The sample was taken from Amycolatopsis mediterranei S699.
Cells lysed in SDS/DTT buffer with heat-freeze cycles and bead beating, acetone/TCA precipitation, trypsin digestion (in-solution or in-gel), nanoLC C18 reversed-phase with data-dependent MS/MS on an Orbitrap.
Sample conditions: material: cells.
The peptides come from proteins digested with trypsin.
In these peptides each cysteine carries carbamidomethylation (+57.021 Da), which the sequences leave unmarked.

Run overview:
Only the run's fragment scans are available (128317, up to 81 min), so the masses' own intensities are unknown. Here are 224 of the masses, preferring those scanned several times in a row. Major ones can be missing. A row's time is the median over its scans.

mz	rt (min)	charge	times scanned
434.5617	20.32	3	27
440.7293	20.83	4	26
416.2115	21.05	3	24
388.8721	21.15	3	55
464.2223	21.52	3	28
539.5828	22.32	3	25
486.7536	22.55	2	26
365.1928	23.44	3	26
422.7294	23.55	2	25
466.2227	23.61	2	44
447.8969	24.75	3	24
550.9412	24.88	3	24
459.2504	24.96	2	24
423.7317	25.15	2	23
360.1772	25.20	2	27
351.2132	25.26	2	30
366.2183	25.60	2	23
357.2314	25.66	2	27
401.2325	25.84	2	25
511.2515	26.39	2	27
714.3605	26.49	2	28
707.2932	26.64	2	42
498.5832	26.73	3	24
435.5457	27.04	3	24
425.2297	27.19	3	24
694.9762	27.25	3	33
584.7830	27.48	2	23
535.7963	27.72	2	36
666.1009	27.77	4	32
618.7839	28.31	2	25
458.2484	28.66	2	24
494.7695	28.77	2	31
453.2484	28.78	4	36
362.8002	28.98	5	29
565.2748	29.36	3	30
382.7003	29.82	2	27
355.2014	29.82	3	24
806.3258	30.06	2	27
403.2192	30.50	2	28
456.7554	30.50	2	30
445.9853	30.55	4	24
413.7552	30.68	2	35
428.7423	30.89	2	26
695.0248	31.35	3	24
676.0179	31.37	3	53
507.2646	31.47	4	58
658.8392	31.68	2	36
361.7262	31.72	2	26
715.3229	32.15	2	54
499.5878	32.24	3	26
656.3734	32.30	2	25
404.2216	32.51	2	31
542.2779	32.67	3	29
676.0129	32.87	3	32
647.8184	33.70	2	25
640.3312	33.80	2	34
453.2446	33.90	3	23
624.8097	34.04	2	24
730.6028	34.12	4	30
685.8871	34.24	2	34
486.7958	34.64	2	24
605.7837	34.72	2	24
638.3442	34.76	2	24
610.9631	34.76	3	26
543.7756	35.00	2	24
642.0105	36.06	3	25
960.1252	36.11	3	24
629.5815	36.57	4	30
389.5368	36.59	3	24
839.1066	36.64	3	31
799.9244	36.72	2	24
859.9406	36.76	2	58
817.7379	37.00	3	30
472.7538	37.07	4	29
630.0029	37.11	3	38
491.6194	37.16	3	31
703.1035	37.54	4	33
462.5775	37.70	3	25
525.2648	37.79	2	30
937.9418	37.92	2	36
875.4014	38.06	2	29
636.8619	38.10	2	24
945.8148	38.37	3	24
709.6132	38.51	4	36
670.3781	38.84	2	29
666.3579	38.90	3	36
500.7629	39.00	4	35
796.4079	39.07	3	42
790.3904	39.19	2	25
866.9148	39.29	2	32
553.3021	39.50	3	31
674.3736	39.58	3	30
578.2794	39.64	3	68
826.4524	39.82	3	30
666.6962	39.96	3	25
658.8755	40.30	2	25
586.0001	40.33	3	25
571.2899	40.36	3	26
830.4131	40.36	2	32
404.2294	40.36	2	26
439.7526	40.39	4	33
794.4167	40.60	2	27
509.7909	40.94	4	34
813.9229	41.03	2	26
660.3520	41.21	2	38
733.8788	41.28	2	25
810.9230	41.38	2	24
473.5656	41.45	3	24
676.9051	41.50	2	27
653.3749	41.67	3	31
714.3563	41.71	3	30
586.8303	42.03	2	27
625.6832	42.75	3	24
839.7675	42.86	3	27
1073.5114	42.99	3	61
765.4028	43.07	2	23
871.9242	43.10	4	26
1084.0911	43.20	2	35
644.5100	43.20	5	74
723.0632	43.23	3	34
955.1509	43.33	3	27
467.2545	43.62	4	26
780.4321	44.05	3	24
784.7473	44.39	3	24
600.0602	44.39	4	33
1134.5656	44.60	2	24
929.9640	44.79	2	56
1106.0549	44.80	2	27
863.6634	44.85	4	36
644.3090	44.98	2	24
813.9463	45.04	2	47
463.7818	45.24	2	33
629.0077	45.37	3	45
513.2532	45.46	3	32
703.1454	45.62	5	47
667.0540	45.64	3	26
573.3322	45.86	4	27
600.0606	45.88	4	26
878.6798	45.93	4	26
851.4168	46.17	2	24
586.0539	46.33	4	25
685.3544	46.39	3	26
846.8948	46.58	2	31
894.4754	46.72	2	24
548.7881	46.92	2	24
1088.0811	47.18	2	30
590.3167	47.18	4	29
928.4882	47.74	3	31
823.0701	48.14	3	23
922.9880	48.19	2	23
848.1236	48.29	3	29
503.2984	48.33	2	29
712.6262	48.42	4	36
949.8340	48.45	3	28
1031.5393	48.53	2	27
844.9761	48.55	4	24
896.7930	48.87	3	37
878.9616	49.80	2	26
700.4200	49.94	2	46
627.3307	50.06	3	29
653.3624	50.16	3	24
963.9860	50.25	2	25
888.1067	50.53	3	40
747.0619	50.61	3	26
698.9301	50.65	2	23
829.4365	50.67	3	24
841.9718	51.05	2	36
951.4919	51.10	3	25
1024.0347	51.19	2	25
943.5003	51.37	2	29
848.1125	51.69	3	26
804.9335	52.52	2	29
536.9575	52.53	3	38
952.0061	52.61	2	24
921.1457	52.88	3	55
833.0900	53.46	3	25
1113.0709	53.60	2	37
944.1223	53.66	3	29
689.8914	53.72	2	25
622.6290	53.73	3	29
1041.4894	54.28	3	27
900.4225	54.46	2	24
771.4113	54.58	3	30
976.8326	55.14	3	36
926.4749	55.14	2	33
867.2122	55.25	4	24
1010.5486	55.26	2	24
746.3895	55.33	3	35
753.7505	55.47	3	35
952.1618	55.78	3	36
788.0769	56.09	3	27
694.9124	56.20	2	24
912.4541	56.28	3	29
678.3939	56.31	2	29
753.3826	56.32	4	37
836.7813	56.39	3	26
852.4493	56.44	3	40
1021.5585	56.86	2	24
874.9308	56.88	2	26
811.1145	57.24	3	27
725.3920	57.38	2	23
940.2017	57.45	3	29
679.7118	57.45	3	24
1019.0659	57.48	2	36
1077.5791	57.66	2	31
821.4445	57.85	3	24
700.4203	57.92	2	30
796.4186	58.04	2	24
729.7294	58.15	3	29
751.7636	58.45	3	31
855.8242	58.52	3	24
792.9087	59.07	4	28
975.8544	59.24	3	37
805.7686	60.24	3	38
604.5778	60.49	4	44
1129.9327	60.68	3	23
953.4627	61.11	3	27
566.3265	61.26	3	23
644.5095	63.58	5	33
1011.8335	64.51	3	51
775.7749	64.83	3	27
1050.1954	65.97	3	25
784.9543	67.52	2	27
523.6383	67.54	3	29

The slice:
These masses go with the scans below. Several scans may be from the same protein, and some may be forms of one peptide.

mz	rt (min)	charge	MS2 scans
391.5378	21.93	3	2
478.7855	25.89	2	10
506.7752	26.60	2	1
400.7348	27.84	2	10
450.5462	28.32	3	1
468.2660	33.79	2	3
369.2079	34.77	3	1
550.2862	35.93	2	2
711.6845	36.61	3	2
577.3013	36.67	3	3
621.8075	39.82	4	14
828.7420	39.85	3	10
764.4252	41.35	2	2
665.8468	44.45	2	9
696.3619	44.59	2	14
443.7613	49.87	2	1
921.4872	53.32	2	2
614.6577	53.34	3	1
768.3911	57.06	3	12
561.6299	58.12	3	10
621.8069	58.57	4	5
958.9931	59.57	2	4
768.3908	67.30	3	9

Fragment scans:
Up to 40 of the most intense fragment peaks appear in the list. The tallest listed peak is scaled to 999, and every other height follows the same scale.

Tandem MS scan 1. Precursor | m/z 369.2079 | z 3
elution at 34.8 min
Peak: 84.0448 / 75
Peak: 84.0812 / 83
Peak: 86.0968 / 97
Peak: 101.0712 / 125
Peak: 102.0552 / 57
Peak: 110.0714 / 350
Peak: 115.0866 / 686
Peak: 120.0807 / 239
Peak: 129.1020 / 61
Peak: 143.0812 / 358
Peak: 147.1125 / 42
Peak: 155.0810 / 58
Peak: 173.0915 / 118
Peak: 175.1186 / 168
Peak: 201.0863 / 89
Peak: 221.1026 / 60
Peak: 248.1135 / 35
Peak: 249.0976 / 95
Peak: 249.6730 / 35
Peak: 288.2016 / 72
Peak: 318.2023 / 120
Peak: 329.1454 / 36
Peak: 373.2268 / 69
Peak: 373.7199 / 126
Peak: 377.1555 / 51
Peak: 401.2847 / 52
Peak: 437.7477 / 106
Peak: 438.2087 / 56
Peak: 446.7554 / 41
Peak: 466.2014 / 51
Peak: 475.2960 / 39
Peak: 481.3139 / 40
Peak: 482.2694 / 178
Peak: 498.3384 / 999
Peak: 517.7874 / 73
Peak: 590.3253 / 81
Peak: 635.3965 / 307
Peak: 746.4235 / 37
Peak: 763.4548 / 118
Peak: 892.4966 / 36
Rank 1: AAAEQHPLLR
P(correct): 99%
Marked peaks: 84.0448: imm E-18 | 86.0968: imm L/I | 101.0712: imm Q | 102.0552: imm E | 110.0714: imm H | 115.0866: a2 | 143.0812: b2 | 173.0915: internal-AE-28 | 175.1186: y1 | 201.0863: internal-AE | 249.6730: y4^2+ | 288.2016: y2 | 318.2023: y5^2+ | 329.1454: internal-AEQ | 373.7199: y6-17^2+ | 401.2847: y3 | 437.7477: y7-18^2+ | 446.7554: y7^2+ | 466.2014: internal-AEQH | 481.3139: y4-17 | 482.2694: y8^2+ | 498.3384: y4 | 517.7874: y9^2+ | 635.3965: y5 | 746.4235: y6-17 | 763.4548: y6 | 892.4966: y7

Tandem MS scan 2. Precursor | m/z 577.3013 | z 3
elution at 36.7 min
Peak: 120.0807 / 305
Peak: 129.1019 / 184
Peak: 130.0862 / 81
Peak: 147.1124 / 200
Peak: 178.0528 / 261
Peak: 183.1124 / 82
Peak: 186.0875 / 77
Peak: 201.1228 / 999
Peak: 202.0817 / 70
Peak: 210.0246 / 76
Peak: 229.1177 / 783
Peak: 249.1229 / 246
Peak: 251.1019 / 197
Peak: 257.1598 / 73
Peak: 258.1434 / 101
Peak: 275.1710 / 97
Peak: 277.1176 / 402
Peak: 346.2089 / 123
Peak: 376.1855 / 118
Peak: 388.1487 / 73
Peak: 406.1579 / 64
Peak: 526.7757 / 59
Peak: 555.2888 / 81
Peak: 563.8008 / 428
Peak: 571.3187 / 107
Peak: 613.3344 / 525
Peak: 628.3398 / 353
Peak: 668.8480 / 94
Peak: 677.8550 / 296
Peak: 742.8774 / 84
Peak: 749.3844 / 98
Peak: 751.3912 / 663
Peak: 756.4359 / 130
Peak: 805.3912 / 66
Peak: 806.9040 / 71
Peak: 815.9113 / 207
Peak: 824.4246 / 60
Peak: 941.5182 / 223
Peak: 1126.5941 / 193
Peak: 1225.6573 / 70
Rank 1: no confident match

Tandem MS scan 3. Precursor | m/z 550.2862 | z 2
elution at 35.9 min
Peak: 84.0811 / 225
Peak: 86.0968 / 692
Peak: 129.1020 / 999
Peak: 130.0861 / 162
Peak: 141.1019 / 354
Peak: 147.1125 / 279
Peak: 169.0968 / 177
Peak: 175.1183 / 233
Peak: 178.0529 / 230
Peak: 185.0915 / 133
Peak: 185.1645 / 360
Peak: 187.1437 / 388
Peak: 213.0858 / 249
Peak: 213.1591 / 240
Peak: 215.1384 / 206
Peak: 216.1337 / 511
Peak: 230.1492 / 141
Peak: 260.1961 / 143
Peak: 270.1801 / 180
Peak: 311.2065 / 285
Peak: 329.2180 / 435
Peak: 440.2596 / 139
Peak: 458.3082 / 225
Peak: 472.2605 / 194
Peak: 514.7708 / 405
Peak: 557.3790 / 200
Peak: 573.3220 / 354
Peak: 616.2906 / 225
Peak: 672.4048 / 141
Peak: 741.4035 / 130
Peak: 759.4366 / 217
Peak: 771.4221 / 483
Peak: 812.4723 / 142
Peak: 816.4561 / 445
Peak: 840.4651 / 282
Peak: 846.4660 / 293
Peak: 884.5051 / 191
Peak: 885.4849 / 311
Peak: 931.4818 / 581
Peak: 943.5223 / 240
Rank 1: APDGSDVIVAR
P(correct): 90%
Marked peaks: 86.0968: imm L/I | 141.1019: a2 | 169.0968: b2 | 175.1183: y1 | 458.3082: y4 | 514.7708: y10^2+ | 557.3790: y5 | 672.4048: y6 | 759.4366: y7 | 816.4561: y8 | 931.4818: y9

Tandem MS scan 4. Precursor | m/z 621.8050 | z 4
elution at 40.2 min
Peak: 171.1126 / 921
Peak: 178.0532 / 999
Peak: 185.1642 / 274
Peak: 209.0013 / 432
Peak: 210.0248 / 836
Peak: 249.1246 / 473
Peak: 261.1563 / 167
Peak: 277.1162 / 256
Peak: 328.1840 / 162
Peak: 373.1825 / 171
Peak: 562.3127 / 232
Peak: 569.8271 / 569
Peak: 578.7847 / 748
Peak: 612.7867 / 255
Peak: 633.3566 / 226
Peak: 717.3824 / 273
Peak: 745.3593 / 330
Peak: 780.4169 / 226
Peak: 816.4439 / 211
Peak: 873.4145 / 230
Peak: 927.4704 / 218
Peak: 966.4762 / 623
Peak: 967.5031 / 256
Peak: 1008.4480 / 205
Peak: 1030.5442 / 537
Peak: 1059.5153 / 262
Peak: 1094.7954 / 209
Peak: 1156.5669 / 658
Rank 1: VAIWGNHSATQYPSVQHAEFGGK
P(correct): 90%
Marked peaks: 171.1126: b2 | 249.1246: y7^3+ | 261.1563: y3 | 373.1825: y7^2+ | 578.7847: y11^2+ | 745.3593: y7 | 873.4145: y8 | 1059.5153: y10 | 1156.5669: y11

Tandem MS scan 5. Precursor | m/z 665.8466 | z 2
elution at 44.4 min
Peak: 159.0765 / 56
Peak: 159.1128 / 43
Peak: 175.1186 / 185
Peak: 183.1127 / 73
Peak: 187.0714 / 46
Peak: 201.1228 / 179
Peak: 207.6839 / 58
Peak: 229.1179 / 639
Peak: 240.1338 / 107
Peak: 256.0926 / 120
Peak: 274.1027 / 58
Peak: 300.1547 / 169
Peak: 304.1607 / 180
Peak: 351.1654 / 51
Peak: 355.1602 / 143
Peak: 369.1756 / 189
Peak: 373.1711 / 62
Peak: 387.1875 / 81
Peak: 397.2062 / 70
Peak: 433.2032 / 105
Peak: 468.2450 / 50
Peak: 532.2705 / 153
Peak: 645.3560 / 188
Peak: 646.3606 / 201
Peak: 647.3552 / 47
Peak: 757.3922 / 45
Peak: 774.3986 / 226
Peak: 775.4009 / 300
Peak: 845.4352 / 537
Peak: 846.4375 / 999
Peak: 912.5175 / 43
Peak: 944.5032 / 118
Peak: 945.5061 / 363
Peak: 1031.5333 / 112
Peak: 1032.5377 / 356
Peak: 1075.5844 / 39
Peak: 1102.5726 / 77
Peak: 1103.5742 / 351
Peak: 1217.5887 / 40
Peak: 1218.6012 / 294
Rank 1: IDASVAELVEER
P(correct): 99%
Marked peaks: 159.0765: internal-AS | 175.1186: y1 | 187.0714: internal-DA | 201.1228: a2 | 229.1179: b2 | 256.0926: internal-DAS-18 | 274.1027: internal-DAS | 300.1547: b3 | 304.1607: y2 | 369.1756: b4-18 | 373.1711: internal-DASV | 387.1875: b4 | 433.2032: y3 | 468.2450: b5-18 | 532.2705: y4 | 645.3560: y5 | 774.3986: y6 | 845.4352: y7 | 944.5032: y8 | 1031.5333: y9 | 1102.5726: y10 | 1217.5887: y11

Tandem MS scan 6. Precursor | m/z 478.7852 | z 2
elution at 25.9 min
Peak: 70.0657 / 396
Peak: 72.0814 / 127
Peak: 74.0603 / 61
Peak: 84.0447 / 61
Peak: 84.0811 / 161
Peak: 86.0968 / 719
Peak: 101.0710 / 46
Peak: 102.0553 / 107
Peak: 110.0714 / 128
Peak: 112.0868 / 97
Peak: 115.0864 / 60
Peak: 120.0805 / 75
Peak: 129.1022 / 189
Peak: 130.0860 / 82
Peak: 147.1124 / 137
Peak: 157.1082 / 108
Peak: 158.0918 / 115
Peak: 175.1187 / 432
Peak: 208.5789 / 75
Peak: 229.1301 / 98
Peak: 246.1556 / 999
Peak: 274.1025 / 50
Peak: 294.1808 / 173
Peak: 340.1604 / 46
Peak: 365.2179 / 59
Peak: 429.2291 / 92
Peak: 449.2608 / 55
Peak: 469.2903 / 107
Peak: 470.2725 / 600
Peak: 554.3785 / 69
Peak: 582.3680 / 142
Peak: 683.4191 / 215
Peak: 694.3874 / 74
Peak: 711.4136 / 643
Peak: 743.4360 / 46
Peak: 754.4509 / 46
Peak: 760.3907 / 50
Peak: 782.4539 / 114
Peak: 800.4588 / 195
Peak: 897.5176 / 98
Rank 1: RGAAIIEAR
P(correct): 99%
Marked peaks: 84.0447: imm E-18 | 86.0968: imm L/I | 102.0553: imm E | 112.0868: imm R-17 | 157.1082: y1-18 | 158.0918: y1-17 | 175.1187: y1 | 229.1301: y2-17 | 246.1556: y2 | 469.2903: b5 | 470.2725: precursor-17^2+ | 554.3785: a6 | 582.3680: b6 | 683.4191: a7 | 694.3874: b7-17 | 711.4136: b7 | 743.4360: y7 | 754.4509: a8 | 782.4539: b8 | 800.4588: y8

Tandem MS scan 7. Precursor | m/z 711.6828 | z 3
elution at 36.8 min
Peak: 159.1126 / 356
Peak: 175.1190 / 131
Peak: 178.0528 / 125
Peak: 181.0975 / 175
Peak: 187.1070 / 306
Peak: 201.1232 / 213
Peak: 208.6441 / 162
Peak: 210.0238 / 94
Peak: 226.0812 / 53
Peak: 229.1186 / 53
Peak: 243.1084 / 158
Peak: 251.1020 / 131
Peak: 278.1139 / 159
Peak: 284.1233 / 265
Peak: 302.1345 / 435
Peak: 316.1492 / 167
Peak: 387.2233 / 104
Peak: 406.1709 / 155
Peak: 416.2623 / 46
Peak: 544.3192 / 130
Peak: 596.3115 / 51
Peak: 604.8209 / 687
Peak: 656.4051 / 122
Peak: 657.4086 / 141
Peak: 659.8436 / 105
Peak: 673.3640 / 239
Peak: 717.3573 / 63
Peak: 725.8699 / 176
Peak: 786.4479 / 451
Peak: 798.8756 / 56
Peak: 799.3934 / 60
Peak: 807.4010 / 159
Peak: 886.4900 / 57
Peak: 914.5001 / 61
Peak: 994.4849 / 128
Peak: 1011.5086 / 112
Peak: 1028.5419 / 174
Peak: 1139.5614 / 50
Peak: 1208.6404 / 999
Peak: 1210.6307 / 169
Rank 1: unassigned

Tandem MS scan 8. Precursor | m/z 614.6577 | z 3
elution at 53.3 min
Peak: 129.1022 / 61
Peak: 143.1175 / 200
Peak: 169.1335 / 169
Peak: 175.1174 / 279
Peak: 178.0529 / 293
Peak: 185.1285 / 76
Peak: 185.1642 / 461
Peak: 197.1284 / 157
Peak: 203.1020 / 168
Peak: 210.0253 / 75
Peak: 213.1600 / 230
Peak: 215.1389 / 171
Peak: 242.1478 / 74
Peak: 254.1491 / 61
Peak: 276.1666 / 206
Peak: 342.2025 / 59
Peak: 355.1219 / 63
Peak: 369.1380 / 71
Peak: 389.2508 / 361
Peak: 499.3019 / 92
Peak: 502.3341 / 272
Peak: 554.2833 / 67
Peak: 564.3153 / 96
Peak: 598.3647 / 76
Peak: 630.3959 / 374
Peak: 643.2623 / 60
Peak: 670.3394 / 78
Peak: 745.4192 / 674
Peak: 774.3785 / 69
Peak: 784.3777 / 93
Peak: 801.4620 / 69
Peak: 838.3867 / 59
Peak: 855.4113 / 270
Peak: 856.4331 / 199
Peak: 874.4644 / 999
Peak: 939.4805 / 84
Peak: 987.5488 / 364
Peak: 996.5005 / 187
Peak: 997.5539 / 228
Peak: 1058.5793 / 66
Rank 1: IVEEQANALEDQLLTR
P(correct): 99%
Marked peaks: 175.1174: y1 | 185.1285: internal-AL | 185.1642: a2 | 197.1284: internal-LT-18 | 213.1600: b2 | 215.1389: internal-LT | 242.1478: internal-QL | 276.1666: y2 | 342.2025: b3 | 389.2508: y3 | 502.3341: y4 | 630.3959: y5 | 670.3394: b6 | 745.4192: y6 | 784.3777: b7 | 838.3867: b8-17 | 855.4113: b8 | 856.4331: y15-17^2+ | 874.4644: y7 | 987.5488: y8 | 1058.5793: y9

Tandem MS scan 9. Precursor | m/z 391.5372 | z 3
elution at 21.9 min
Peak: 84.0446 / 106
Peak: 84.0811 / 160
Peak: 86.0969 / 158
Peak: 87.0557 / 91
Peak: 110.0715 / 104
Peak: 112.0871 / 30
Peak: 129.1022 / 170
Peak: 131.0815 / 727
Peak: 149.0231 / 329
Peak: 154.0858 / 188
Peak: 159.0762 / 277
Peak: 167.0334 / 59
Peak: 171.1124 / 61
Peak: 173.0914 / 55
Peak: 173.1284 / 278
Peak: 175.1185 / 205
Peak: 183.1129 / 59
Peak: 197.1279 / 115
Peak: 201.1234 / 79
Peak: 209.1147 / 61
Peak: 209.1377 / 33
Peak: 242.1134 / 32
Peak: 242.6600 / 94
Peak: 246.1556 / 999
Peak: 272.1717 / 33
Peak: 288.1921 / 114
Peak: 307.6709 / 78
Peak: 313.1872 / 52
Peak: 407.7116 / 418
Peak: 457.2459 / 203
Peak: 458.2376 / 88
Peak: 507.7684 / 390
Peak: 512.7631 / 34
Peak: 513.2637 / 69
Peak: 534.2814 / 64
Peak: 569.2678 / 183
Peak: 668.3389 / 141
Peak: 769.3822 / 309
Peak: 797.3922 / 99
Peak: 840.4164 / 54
Rank 1: SATVAERPDAR
P(correct): 99%
Marked peaks: 84.0446: imm E-18 | 112.0871: imm R-17 | 131.0815: a2 | 159.0762: b2 | 171.1124: internal-VA | 173.0914: internal-AT | 173.1284: internal-TV-28 | 175.1185: y1 | 183.1129: internal-TV-18 | 201.1234: internal-TV | 242.1134: b3-18 | 246.1556: y2 | 307.6709: y5^2+ | 407.7116: y7^2+ | 457.2459: y8^2+ | 458.2376: y4 | 507.7684: y9^2+ | 534.2814: y10-18^2+ | 797.3922: y7-17

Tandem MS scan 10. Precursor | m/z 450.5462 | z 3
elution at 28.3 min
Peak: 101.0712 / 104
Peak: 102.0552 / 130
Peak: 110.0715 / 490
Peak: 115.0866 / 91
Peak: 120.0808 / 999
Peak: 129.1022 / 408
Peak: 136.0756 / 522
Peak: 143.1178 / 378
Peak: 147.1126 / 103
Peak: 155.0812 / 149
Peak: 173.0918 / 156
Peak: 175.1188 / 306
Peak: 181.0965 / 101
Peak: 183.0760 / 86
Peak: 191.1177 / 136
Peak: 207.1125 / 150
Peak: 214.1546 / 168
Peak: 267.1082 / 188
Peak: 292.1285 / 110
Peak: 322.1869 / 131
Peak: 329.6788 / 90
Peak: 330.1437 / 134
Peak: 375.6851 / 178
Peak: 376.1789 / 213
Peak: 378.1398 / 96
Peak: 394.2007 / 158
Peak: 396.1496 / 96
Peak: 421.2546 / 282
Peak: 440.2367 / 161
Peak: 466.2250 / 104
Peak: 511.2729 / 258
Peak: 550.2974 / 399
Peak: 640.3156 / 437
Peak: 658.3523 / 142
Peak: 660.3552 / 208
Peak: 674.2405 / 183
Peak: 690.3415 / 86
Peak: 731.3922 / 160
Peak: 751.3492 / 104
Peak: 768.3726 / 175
Rank 1: EAFAYQEAGHAR
P(correct): 99%
Marked peaks: 101.0712: imm Q | 102.0552: a1 | 110.0715: imm H | 120.0808: imm F | 136.0756: imm Y | 173.0918: a2 | 175.1188: y1 | 183.0760: b2-18 | 292.1285: internal-YQ | 330.1437: b3-18 | 375.6851: y7-18^2+ | 376.1789: y7-17^2+ | 440.2367: y4 | 466.2250: y8^2+ | 511.2729: y5 | 640.3156: y6 | 751.3492: y7-17 | 768.3726: y7
Probably mixed in: HEEYDKEVFR/3 at m/z 451.21, with 267.1082: b2 | 322.1869: y2 | 396.1496: b3 | 421.2546: y3 | 550.2974: y4 | 674.2405: b5

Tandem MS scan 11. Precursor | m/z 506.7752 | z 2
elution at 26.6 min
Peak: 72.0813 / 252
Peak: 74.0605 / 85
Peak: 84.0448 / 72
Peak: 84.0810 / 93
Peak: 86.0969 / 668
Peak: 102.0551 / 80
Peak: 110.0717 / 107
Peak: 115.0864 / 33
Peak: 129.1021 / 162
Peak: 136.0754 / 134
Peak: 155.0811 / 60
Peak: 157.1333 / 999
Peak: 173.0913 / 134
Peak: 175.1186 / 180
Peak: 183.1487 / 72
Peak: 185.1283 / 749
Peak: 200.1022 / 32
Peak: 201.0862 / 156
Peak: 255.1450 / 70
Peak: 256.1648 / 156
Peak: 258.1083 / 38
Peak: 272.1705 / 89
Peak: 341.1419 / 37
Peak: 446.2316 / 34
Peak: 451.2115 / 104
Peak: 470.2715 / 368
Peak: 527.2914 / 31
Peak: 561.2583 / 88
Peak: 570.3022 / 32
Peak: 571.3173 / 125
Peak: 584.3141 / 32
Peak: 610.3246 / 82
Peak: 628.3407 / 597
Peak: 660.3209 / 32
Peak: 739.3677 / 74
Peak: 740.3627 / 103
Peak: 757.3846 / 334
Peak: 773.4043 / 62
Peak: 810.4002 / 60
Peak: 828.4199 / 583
Rank 1: ALAEGTPTPR
P(correct): 99%
Marked peaks: 74.0605: imm T | 84.0448: imm E-18 | 86.0969: imm L/I | 102.0551: imm E | 157.1333: a2 | 173.0913: internal-AE-28 | 175.1186: y1 | 185.1283: b2 | 201.0862: internal-AE | 255.1450: y2-17 | 256.1648: b3 | 258.1083: internal-AEG | 272.1705: y2 | 470.2715: y4 | 571.3173: y5 | 610.3246: y6-18 | 628.3407: y6 | 739.3677: y7-18 | 740.3627: y7-17 | 757.3846: y7 | 828.4199: y8

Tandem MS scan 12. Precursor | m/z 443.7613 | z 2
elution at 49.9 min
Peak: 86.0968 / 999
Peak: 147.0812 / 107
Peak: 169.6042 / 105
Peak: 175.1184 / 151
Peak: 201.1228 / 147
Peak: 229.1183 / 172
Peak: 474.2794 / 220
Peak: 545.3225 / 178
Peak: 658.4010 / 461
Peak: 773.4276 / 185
Rank 1: LDLAWLR
P(correct): 95%
Runners-up: DLLAWLR [5%]
Different peptides fit this precursor.
Marked peaks, taking the likeliest candidate: 86.0968: imm L/I | 175.1184: y1 | 201.1228: a2 | 229.1183: b2 | 474.2794: y3 | 545.3225: y4 | 658.4010: y5 | 773.4276: y6

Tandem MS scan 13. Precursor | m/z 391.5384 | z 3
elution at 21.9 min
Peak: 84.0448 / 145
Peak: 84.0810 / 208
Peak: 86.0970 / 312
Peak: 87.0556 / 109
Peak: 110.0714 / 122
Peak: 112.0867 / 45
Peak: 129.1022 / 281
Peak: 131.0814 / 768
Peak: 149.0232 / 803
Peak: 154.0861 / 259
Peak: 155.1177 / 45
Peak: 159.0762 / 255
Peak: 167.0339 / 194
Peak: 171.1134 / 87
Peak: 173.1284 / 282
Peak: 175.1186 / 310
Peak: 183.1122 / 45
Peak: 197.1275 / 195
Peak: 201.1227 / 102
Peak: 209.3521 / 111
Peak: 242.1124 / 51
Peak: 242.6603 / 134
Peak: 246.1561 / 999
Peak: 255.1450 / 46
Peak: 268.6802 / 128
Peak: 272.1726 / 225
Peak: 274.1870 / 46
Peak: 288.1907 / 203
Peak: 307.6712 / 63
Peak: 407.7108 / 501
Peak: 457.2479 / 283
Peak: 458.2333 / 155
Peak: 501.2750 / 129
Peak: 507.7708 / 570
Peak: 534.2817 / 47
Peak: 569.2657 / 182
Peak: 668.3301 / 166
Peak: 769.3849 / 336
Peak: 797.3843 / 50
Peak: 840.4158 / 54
Same precursor as scan 9 and at about the same time. The peaks in common include scan 9's b2, y1, y2, y4, y5^2+, y7^2+, y8^2+ and y9^2+.
Rank 1: SATVAERPDAR
P(correct): 99%
Marked peaks: 84.0448: imm E-18 | 112.0867: imm R-17 | 131.0814: a2 | 159.0762: b2 | 171.1134: internal-VA | 173.1284: internal-TV-28 | 175.1186: y1 | 183.1122: internal-TV-18 | 201.1227: internal-TV | 242.1124: b3-18 | 246.1561: y2 | 307.6712: y5^2+ | 407.7108: y7^2+ | 457.2479: y8^2+ | 458.2333: y4 | 507.7708: y9^2+ | 534.2817: y10-18^2+ | 797.3843: y7-17

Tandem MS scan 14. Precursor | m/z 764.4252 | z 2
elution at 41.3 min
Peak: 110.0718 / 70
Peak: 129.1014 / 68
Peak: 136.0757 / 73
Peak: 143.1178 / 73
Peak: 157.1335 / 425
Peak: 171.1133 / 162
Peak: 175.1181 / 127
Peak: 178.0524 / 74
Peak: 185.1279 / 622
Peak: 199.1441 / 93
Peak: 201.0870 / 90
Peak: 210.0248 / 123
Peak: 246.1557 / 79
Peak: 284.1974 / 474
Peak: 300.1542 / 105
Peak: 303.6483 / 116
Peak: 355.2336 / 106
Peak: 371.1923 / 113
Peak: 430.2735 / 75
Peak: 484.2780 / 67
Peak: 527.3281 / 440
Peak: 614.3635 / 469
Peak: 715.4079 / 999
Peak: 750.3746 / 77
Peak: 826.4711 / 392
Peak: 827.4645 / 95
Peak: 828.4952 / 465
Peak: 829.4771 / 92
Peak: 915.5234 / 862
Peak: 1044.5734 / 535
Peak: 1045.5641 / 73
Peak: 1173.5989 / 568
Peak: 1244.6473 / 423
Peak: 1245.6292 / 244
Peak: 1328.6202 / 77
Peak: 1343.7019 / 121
Rank 1: AIVAEESLTSPALAR
P(correct): 99%
Marked peaks: 143.1178: internal-VA-28 | 157.1335: a2 | 171.1133: internal-VA | 175.1181: y1 | 185.1279: b2 | 201.0870: internal-AE | 246.1557: y2 | 284.1974: b3 | 300.1542: internal-VAE | 355.2336: b4 | 430.2735: y4 | 484.2780: b5 | 527.3281: y5 | 614.3635: y6 | 715.4079: y7 | 828.4952: y8 | 915.5234: y9 | 1044.5734: y10 | 1173.5989: y11 | 1244.6473: y12 | 1343.7019: y13

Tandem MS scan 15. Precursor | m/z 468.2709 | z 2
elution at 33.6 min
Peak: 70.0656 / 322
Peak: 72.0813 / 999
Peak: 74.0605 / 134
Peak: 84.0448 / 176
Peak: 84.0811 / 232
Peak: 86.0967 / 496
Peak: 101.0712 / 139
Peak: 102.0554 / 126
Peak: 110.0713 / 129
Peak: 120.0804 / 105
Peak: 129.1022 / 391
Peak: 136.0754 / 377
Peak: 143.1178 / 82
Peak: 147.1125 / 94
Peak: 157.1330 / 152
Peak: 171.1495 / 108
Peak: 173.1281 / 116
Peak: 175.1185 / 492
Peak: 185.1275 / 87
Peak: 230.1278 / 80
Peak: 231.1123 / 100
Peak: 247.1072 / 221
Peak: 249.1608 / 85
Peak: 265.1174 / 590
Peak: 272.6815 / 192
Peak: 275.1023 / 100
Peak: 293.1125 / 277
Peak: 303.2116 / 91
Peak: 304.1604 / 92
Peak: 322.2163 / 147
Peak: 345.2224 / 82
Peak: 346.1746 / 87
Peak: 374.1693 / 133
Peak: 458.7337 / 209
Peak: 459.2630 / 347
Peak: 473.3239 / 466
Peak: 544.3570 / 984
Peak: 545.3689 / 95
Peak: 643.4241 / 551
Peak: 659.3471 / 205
Rank 1: EYVAGLKR
P(correct): 99%
Marked peaks: 72.0813: imm V | 84.0448: imm E-18 | 84.0811: imm K-17 | 86.0967: imm L/I | 102.0554: a1 | 136.0754: imm Y | 175.1185: y1 | 265.1174: a2 | 272.6815: y5^2+ | 275.1023: b2-18 | 293.1125: b2 | 303.2116: y2 | 322.2163: y6^2+ | 374.1693: b3-18 | 459.2630: precursor-18^2+ | 473.3239: y4 | 544.3570: y5 | 643.4241: y6

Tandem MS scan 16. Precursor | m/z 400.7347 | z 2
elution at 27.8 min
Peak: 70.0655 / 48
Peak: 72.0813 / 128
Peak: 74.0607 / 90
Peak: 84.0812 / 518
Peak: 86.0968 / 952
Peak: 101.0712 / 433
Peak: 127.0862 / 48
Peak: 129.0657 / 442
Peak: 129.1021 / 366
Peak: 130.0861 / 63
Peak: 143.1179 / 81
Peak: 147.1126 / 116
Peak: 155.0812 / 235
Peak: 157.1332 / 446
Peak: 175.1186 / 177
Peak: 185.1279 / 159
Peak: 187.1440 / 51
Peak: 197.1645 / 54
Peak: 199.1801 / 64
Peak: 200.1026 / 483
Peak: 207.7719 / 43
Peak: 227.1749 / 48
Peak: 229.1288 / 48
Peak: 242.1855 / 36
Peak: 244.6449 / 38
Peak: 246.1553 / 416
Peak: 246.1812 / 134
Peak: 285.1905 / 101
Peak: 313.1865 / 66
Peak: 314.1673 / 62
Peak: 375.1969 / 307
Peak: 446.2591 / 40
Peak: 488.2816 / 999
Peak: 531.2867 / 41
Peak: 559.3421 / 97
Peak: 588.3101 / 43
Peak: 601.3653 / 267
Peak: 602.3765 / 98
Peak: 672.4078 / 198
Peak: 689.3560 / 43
Compared with scan 6, the neutral mass is about 156.10 Da lighter. The peaks in common include scan 6's y1 and y2. Moved by the same mass: scan 6's b5 to 313.1865 (b4 here).
Rank 1: GAAIIEAR
P(correct): 99%
Marked peaks: 86.0968: imm L/I | 101.0712: a2 | 129.0657: b2 | 157.1332: internal-AI-28 | 175.1186: y1 | 185.1279: internal-AI | 199.1801: internal-II-28 | 200.1026: b3 | 227.1749: internal-II | 229.1288: y2-17 | 244.6449: y4^2+ | 246.1553: y2 | 285.1905: a4 | 313.1865: b4 | 375.1969: y3 | 488.2816: y4 | 601.3653: y5 | 672.4078: y6

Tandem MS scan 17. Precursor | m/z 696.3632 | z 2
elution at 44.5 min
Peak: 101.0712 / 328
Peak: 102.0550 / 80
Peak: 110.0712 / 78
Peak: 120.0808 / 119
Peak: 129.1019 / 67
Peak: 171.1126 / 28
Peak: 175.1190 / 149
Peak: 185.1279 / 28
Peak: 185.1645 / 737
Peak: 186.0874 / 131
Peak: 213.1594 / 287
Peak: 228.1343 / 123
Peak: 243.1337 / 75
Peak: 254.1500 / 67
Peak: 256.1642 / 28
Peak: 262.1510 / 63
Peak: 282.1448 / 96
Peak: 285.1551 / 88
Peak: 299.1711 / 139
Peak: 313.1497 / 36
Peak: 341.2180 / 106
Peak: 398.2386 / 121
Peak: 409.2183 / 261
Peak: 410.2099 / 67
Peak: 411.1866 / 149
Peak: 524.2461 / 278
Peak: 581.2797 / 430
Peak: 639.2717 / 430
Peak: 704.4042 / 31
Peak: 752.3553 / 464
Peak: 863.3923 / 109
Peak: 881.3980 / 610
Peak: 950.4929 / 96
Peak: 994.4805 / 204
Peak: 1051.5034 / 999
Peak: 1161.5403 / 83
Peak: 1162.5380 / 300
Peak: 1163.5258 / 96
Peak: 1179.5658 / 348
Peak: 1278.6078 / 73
Rank 1: IVQGLEIDDFSR
P(correct): 99%
Marked peaks: 101.0712: imm Q | 102.0550: imm E | 120.0808: imm F | 171.1126: internal-GL | 175.1190: y1 | 185.1645: a2 | 186.0874: internal-QG | 213.1594: b2 | 228.1343: internal-VQ | 243.1337: internal-LE | 262.1510: y2 | 285.1551: internal-VQG | 299.1711: internal-QGL | 341.2180: b3 | 398.2386: b4 | 409.2183: y3 | 524.2461: y4 | 581.2797: y10-18^2+ | 639.2717: y5 | 752.3553: y6 | 863.3923: y7-18 | 881.3980: y7 | 994.4805: y8 | 1051.5034: y9 | 1162.5380: y10-17 | 1179.5658: y10

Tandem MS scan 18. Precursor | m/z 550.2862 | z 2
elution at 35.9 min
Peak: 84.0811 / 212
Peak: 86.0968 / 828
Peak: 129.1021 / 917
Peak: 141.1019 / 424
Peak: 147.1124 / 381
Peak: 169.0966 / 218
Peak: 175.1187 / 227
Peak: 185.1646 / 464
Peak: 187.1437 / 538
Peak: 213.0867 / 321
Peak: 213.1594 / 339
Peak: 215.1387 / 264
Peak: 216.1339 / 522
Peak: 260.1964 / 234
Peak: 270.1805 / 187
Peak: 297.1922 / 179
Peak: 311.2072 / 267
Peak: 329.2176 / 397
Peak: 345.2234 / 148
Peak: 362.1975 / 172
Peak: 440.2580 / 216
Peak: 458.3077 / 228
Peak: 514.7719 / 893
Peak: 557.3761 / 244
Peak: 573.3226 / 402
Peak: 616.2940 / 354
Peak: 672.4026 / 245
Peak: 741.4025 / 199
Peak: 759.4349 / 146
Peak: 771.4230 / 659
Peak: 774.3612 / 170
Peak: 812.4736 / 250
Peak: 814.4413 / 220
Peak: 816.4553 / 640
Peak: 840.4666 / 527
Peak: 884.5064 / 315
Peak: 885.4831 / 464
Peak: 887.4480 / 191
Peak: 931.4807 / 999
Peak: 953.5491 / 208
The same precursor as scan 3 and at about the same time. Shared peaks include that scan's y1, y4, y5, y6, y7, y8, y9 and y10^2+.
Rank 1: APDGSDVIVAR
P(correct): 90%
Marked peaks: 86.0968: imm L/I | 141.1019: a2 | 169.0966: b2 | 175.1187: y1 | 345.2234: y3 | 458.3077: y4 | 514.7719: y10^2+ | 557.3761: y5 | 672.4026: y6 | 759.4349: y7 | 816.4553: y8 | 931.4807: y9

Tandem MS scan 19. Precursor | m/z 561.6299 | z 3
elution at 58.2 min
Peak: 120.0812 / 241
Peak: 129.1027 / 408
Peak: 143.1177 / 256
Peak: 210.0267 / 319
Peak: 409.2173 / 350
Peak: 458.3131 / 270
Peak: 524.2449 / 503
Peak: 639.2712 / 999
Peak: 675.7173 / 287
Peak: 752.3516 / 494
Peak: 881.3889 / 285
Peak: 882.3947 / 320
Against scan 17, the neutral mass is about 291.16 Da heavier. The peaks in common include scan 17's y3, y4, y5, y6 and y7.
Rank 1: YKIVQGLEIDDFSR
P(correct): 90%
Marked peaks: 120.0812: imm F | 409.2173: y3 | 524.2449: y4 | 639.2712: y5 | 752.3516: y6 | 881.3889: y7 | 882.3947: y7 isotope

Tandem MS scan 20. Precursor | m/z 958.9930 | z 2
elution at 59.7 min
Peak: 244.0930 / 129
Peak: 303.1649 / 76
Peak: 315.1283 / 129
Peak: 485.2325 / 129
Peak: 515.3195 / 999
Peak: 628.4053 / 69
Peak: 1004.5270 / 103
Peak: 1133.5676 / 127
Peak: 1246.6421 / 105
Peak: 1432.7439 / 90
Rank 1: AVDQAWLENDFIPTVAK
P(correct): 90%
Marked peaks: 244.0930: internal-DQ | 315.1283: internal-DQA | 485.2325: b5 | 515.3195: y5 | 628.4053: y6 | 1004.5270: y9 | 1133.5676: y10 | 1432.7439: y12

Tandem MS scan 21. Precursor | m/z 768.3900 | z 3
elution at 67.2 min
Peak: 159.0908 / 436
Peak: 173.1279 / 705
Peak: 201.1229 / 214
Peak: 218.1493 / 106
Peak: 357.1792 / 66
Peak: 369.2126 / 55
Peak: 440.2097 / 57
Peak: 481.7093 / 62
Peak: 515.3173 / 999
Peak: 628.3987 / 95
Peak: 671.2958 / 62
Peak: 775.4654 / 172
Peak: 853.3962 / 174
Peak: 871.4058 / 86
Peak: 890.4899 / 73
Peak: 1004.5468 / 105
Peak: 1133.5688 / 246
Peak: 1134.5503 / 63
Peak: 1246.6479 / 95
Against scan 20, this peptide measures about 386.18 Da heavier. The peaks in common include scan 20's y5, y6, y9 and y10. Moved by the same mass: scan 20's b5 to 871.4058 (b9 here).
Rank 1: SIADAVDQAWLENDFIPTVAK
P(correct): 99%
Marked peaks: 159.0908: imm W | 173.1279: a2 | 201.1229: b2 | 218.1493: y2 | 369.2126: internal-PTVA | 440.2097: b5-18 | 515.3173: y5 | 628.3987: y6 | 775.4654: y7 | 853.3962: b9-18 | 871.4058: b9 | 890.4899: y8 | 1004.5468: y9 | 1133.5688: y10 | 1246.6479: y11

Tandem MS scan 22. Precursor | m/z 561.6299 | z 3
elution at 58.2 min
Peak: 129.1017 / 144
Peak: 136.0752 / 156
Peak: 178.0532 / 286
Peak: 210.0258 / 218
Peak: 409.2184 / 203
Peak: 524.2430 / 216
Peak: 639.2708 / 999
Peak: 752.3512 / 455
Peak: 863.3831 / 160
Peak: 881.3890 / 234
The same precursor as scan 19 and at about the same time. Recurring here: that scan's y3, y4, y5, y6 and y7.
Rank 1: YKIVQGLEIDDFSR
P(correct): 90%
Marked peaks: 136.0752: imm Y | 409.2184: y3 | 524.2430: y4 | 639.2708: y5 | 752.3512: y6 | 863.3831: y7-18 | 881.3890: y7

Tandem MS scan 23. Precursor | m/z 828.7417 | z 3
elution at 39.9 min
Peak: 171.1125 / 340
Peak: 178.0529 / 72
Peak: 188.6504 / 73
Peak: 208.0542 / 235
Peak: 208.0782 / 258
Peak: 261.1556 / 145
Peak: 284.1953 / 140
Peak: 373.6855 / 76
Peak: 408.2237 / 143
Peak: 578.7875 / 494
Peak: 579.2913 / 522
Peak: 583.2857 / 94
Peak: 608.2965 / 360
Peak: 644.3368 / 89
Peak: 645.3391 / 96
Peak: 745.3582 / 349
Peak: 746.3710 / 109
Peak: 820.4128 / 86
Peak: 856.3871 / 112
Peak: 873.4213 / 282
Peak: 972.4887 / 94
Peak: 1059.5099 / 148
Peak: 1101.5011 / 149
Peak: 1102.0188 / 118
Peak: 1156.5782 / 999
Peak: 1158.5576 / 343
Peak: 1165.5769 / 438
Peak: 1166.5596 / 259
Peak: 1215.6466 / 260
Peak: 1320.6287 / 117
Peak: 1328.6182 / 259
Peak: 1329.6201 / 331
The same neutral mass as scan 4, at another charge and at about the same time. Recurring here: scan 4's b2, y3, y7, y8, y10, y11 and y11^2+.
Rank 1: VAIWGNHSATQYPSVQHAEFGGK
P(correct): 99%
Marked peaks: 171.1125: b2 | 261.1556: y3 | 284.1953: b3 | 408.2237: y4 | 578.7875: y11^2+ | 579.2913: y11^2+ isotope | 583.2857: b11^2+ | 608.2965: y6 | 745.3582: y7 | 856.3871: y8-17 | 873.4213: y8 | 972.4887: y9 | 1059.5099: y10 | 1156.5782: y11 | 1165.5769: b11 | 1328.6182: b12 | 1329.6201: b12 isotope

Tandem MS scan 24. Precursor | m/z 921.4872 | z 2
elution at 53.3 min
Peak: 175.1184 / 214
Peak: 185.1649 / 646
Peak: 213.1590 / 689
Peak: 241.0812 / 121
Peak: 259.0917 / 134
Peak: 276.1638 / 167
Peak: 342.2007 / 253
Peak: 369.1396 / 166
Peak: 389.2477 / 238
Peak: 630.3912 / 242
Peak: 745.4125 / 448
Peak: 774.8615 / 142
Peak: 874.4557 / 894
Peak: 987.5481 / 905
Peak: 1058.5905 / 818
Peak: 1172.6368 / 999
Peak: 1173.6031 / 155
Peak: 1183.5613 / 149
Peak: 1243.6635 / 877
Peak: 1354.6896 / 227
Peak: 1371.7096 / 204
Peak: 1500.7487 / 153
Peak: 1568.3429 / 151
The same neutral mass as scan 8, at another charge and at about the same time. Recurring here: scan 8's y1, y2, y3, y5, y6, y7, y8 and y9.
Rank 1: IVEEQANALEDQLLTR
P(correct): 99%
Marked peaks: 175.1184: y1 | 185.1649: a2 | 213.1590: b2 | 241.0812: internal-EE-18 | 259.0917: internal-EE | 276.1638: y2 | 342.2007: b3 | 389.2477: y3 | 630.3912: y5 | 745.4125: y6 | 874.4557: y7 | 987.5481: y8 | 1058.5905: y9 | 1172.6368: y10 | 1243.6635: y11 | 1354.6896: y12-17 | 1371.7096: y12 | 1500.7487: y13

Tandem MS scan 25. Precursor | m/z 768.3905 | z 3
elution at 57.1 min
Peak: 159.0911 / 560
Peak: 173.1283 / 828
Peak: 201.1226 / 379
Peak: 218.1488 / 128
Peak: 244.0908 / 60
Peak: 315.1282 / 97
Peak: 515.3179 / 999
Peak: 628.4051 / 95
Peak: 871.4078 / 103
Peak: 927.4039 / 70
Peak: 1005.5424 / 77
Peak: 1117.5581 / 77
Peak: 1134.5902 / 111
The same precursor as scan 21, but 10 min earlier. The peaks in common include that scan's b2, b9, y2, y5 and y6.
Rank 1: SIADAVDQAWLENDFIPTVAK
P(correct): 90%
Marked peaks: 159.0911: imm W | 173.1283: a2 | 201.1226: b2 | 218.1488: y2 | 244.0908: internal-DQ | 315.1282: internal-DQA | 515.3179: y5 | 628.4051: y6 | 871.4078: b9

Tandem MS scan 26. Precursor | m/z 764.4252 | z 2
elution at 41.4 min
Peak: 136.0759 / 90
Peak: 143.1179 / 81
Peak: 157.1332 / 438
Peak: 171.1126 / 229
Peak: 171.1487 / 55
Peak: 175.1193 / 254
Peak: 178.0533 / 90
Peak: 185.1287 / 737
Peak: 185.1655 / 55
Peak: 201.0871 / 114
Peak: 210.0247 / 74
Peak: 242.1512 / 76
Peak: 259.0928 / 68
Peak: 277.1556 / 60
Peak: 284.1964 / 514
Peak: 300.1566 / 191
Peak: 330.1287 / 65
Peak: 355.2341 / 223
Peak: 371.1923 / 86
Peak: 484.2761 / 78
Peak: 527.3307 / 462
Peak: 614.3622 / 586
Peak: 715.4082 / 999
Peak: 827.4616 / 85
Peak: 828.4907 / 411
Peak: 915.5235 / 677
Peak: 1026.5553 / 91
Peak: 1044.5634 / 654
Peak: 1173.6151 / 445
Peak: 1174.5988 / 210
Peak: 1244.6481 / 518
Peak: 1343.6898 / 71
The same precursor as scan 14 and at about the same time. The peaks in common include scan 14's y5, y6, y7, y8, y9, y10, y11 and y12.
Rank 1: AIVAEESLTSPALAR
P(correct): 99%
Marked peaks: 143.1179: internal-VA-28 | 157.1332: a2 | 171.1126: internal-VA | 175.1193: y1 | 185.1287: b2 | 201.0871: internal-AE | 259.0928: internal-EE | 284.1964: b3 | 300.1566: internal-VAE | 330.1287: internal-AEE | 355.2341: b4 | 484.2761: b5 | 527.3307: y5 | 614.3622: y6 | 715.4082: y7 | 828.4907: y8 | 915.5235: y9 | 1026.5553: y10-18 | 1044.5634: y10 | 1173.6151: y11 | 1244.6481: y12

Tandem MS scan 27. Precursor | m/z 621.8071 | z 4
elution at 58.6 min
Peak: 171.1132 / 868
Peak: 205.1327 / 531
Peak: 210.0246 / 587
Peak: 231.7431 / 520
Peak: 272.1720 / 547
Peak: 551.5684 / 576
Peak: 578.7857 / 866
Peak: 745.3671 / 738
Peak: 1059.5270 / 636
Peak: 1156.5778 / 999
The same neutral mass as scan 23, in a different charge state, but 19 min later. Shared peaks include that scan's b2, y7, y10, y11 and y11^2+.
Rank 1: VAIWGNHSATQYPSVQHAEFGGK
P(correct): 60%
Marked peaks: 171.1132: b2 | 578.7857: y11^2+ | 745.3671: y7 | 1059.5270: y10 | 1156.5778: y11

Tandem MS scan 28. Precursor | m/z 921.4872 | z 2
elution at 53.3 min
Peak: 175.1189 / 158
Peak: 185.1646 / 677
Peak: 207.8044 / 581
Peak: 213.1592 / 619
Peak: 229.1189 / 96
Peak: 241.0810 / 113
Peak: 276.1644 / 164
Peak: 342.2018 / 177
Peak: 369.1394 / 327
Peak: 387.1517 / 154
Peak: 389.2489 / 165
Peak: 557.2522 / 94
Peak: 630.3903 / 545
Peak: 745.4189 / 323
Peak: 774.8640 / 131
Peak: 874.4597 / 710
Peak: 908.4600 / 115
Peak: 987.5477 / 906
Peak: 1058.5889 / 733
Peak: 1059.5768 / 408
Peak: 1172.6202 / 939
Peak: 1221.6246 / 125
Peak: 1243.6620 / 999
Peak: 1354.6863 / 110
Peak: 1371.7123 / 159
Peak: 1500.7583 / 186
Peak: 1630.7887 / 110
The same precursor as scan 24 and at about the same time. Shared peaks include scan 24's y6, y7, y8, y9, y10, y11, y12 and y13.
Rank 1: IVEEQANALEDQLLTR
P(correct): 99%
Marked peaks: 175.1189: y1 | 185.1646: a2 | 213.1592: b2 | 229.1189: internal-VE | 276.1644: y2 | 342.2018: b3 | 369.1394: internal-EEQ-18 | 387.1517: internal-EEQ | 389.2489: y3 | 630.3903: y5 | 745.4189: y6 | 874.4597: y7 | 987.5477: y8 | 1058.5889: y9 | 1172.6202: y10 | 1243.6620: y11 | 1354.6863: y12-17 | 1371.7123: y12 | 1500.7583: y13

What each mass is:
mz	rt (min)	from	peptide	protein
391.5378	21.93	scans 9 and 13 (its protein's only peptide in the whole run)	SATVAERPDAR	rRNA methylase (A0A9R0P6M5) (rests on one peptide)
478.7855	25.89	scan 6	RGAAIIEAR	mdh
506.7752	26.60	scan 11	ALAEGTPTPR	TetR family transcriptional regulator (A0A9R0NWN9)
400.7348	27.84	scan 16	GAAIIEAR	mdh
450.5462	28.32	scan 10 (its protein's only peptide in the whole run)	EAFAYQEAGHAR	NADPH:quinone reductase and related Zn-dependent oxidoreductase (A0A9R0UCQ7) (rests on one peptide)
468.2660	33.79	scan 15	EYVAGLKR	PE domain-containing protein (A0A9R0UE32)
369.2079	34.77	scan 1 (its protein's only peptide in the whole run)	AAAEQHPLLR	Methyltransferase type 12 (A0A9R0P0I1) (rests on one peptide)
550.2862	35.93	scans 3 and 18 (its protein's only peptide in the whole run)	APDGSDVIVAR	Cytochrome bc1 complex Rieske iron-sulfur subunit (A0A9R0U850) (rests on one peptide)
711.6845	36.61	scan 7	not assigned	-
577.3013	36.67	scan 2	not assigned	-
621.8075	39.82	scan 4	VAIWGNHSATQYPSVQHAEFGGK	mdh
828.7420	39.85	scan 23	VAIWGNHSATQYPSVQHAEFGGK	mdh
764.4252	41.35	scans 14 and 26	AIVAEESLTSPALAR	TetR family transcriptional regulator (A0A9R0NWN9)
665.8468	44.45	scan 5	IDASVAELVEER	mdh
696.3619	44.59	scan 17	IVQGLEIDDFSR	mdh
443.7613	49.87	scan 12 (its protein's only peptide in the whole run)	LDLAWLR	Aminoglycoside phosphotransferase (A0A9R0P418) (rests on one peptide)
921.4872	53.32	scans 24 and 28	IVEEQANALEDQLLTR	PE domain-containing protein (A0A9R0UE32)
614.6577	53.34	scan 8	IVEEQANALEDQLLTR	PE domain-containing protein (A0A9R0UE32)
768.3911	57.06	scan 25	SIADAVDQAWLENDFIPTVAK	mdh
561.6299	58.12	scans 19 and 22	YKIVQGLEIDDFSR	mdh
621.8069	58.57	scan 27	VAIWGNHSATQYPSVQHAEFGGK (uncertain)	mdh, if the peptide is right
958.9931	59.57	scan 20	AVDQAWLENDFIPTVAK	mdh
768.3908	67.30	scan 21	SIADAVDQAWLENDFIPTVAK	mdh

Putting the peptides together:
- Scans 4, 5, 6, 16, 17, 19, 20, 21, 22, 23 and 25: 8 peptides of Malate dehydrogenase (mdh, A0A9R0NYX6). These scans cover residues 182-234, 292-305 and 308-319 of its 328 residues. Scan 27 may belong here too.
- Scans 8, 15, 24 and 28: 2 peptides of PE domain-containing protein (RAM_46595, A0A9R0UE32). These scans cover residues 21-36 and 75-82 of its 113 residues.
- Scans 11, 14 and 26: 2 peptides of TetR family transcriptional regulator (RAM_17575, A0A9R0NWN9). These scans cover residues 126-140 and 178-187 of its 213 residues.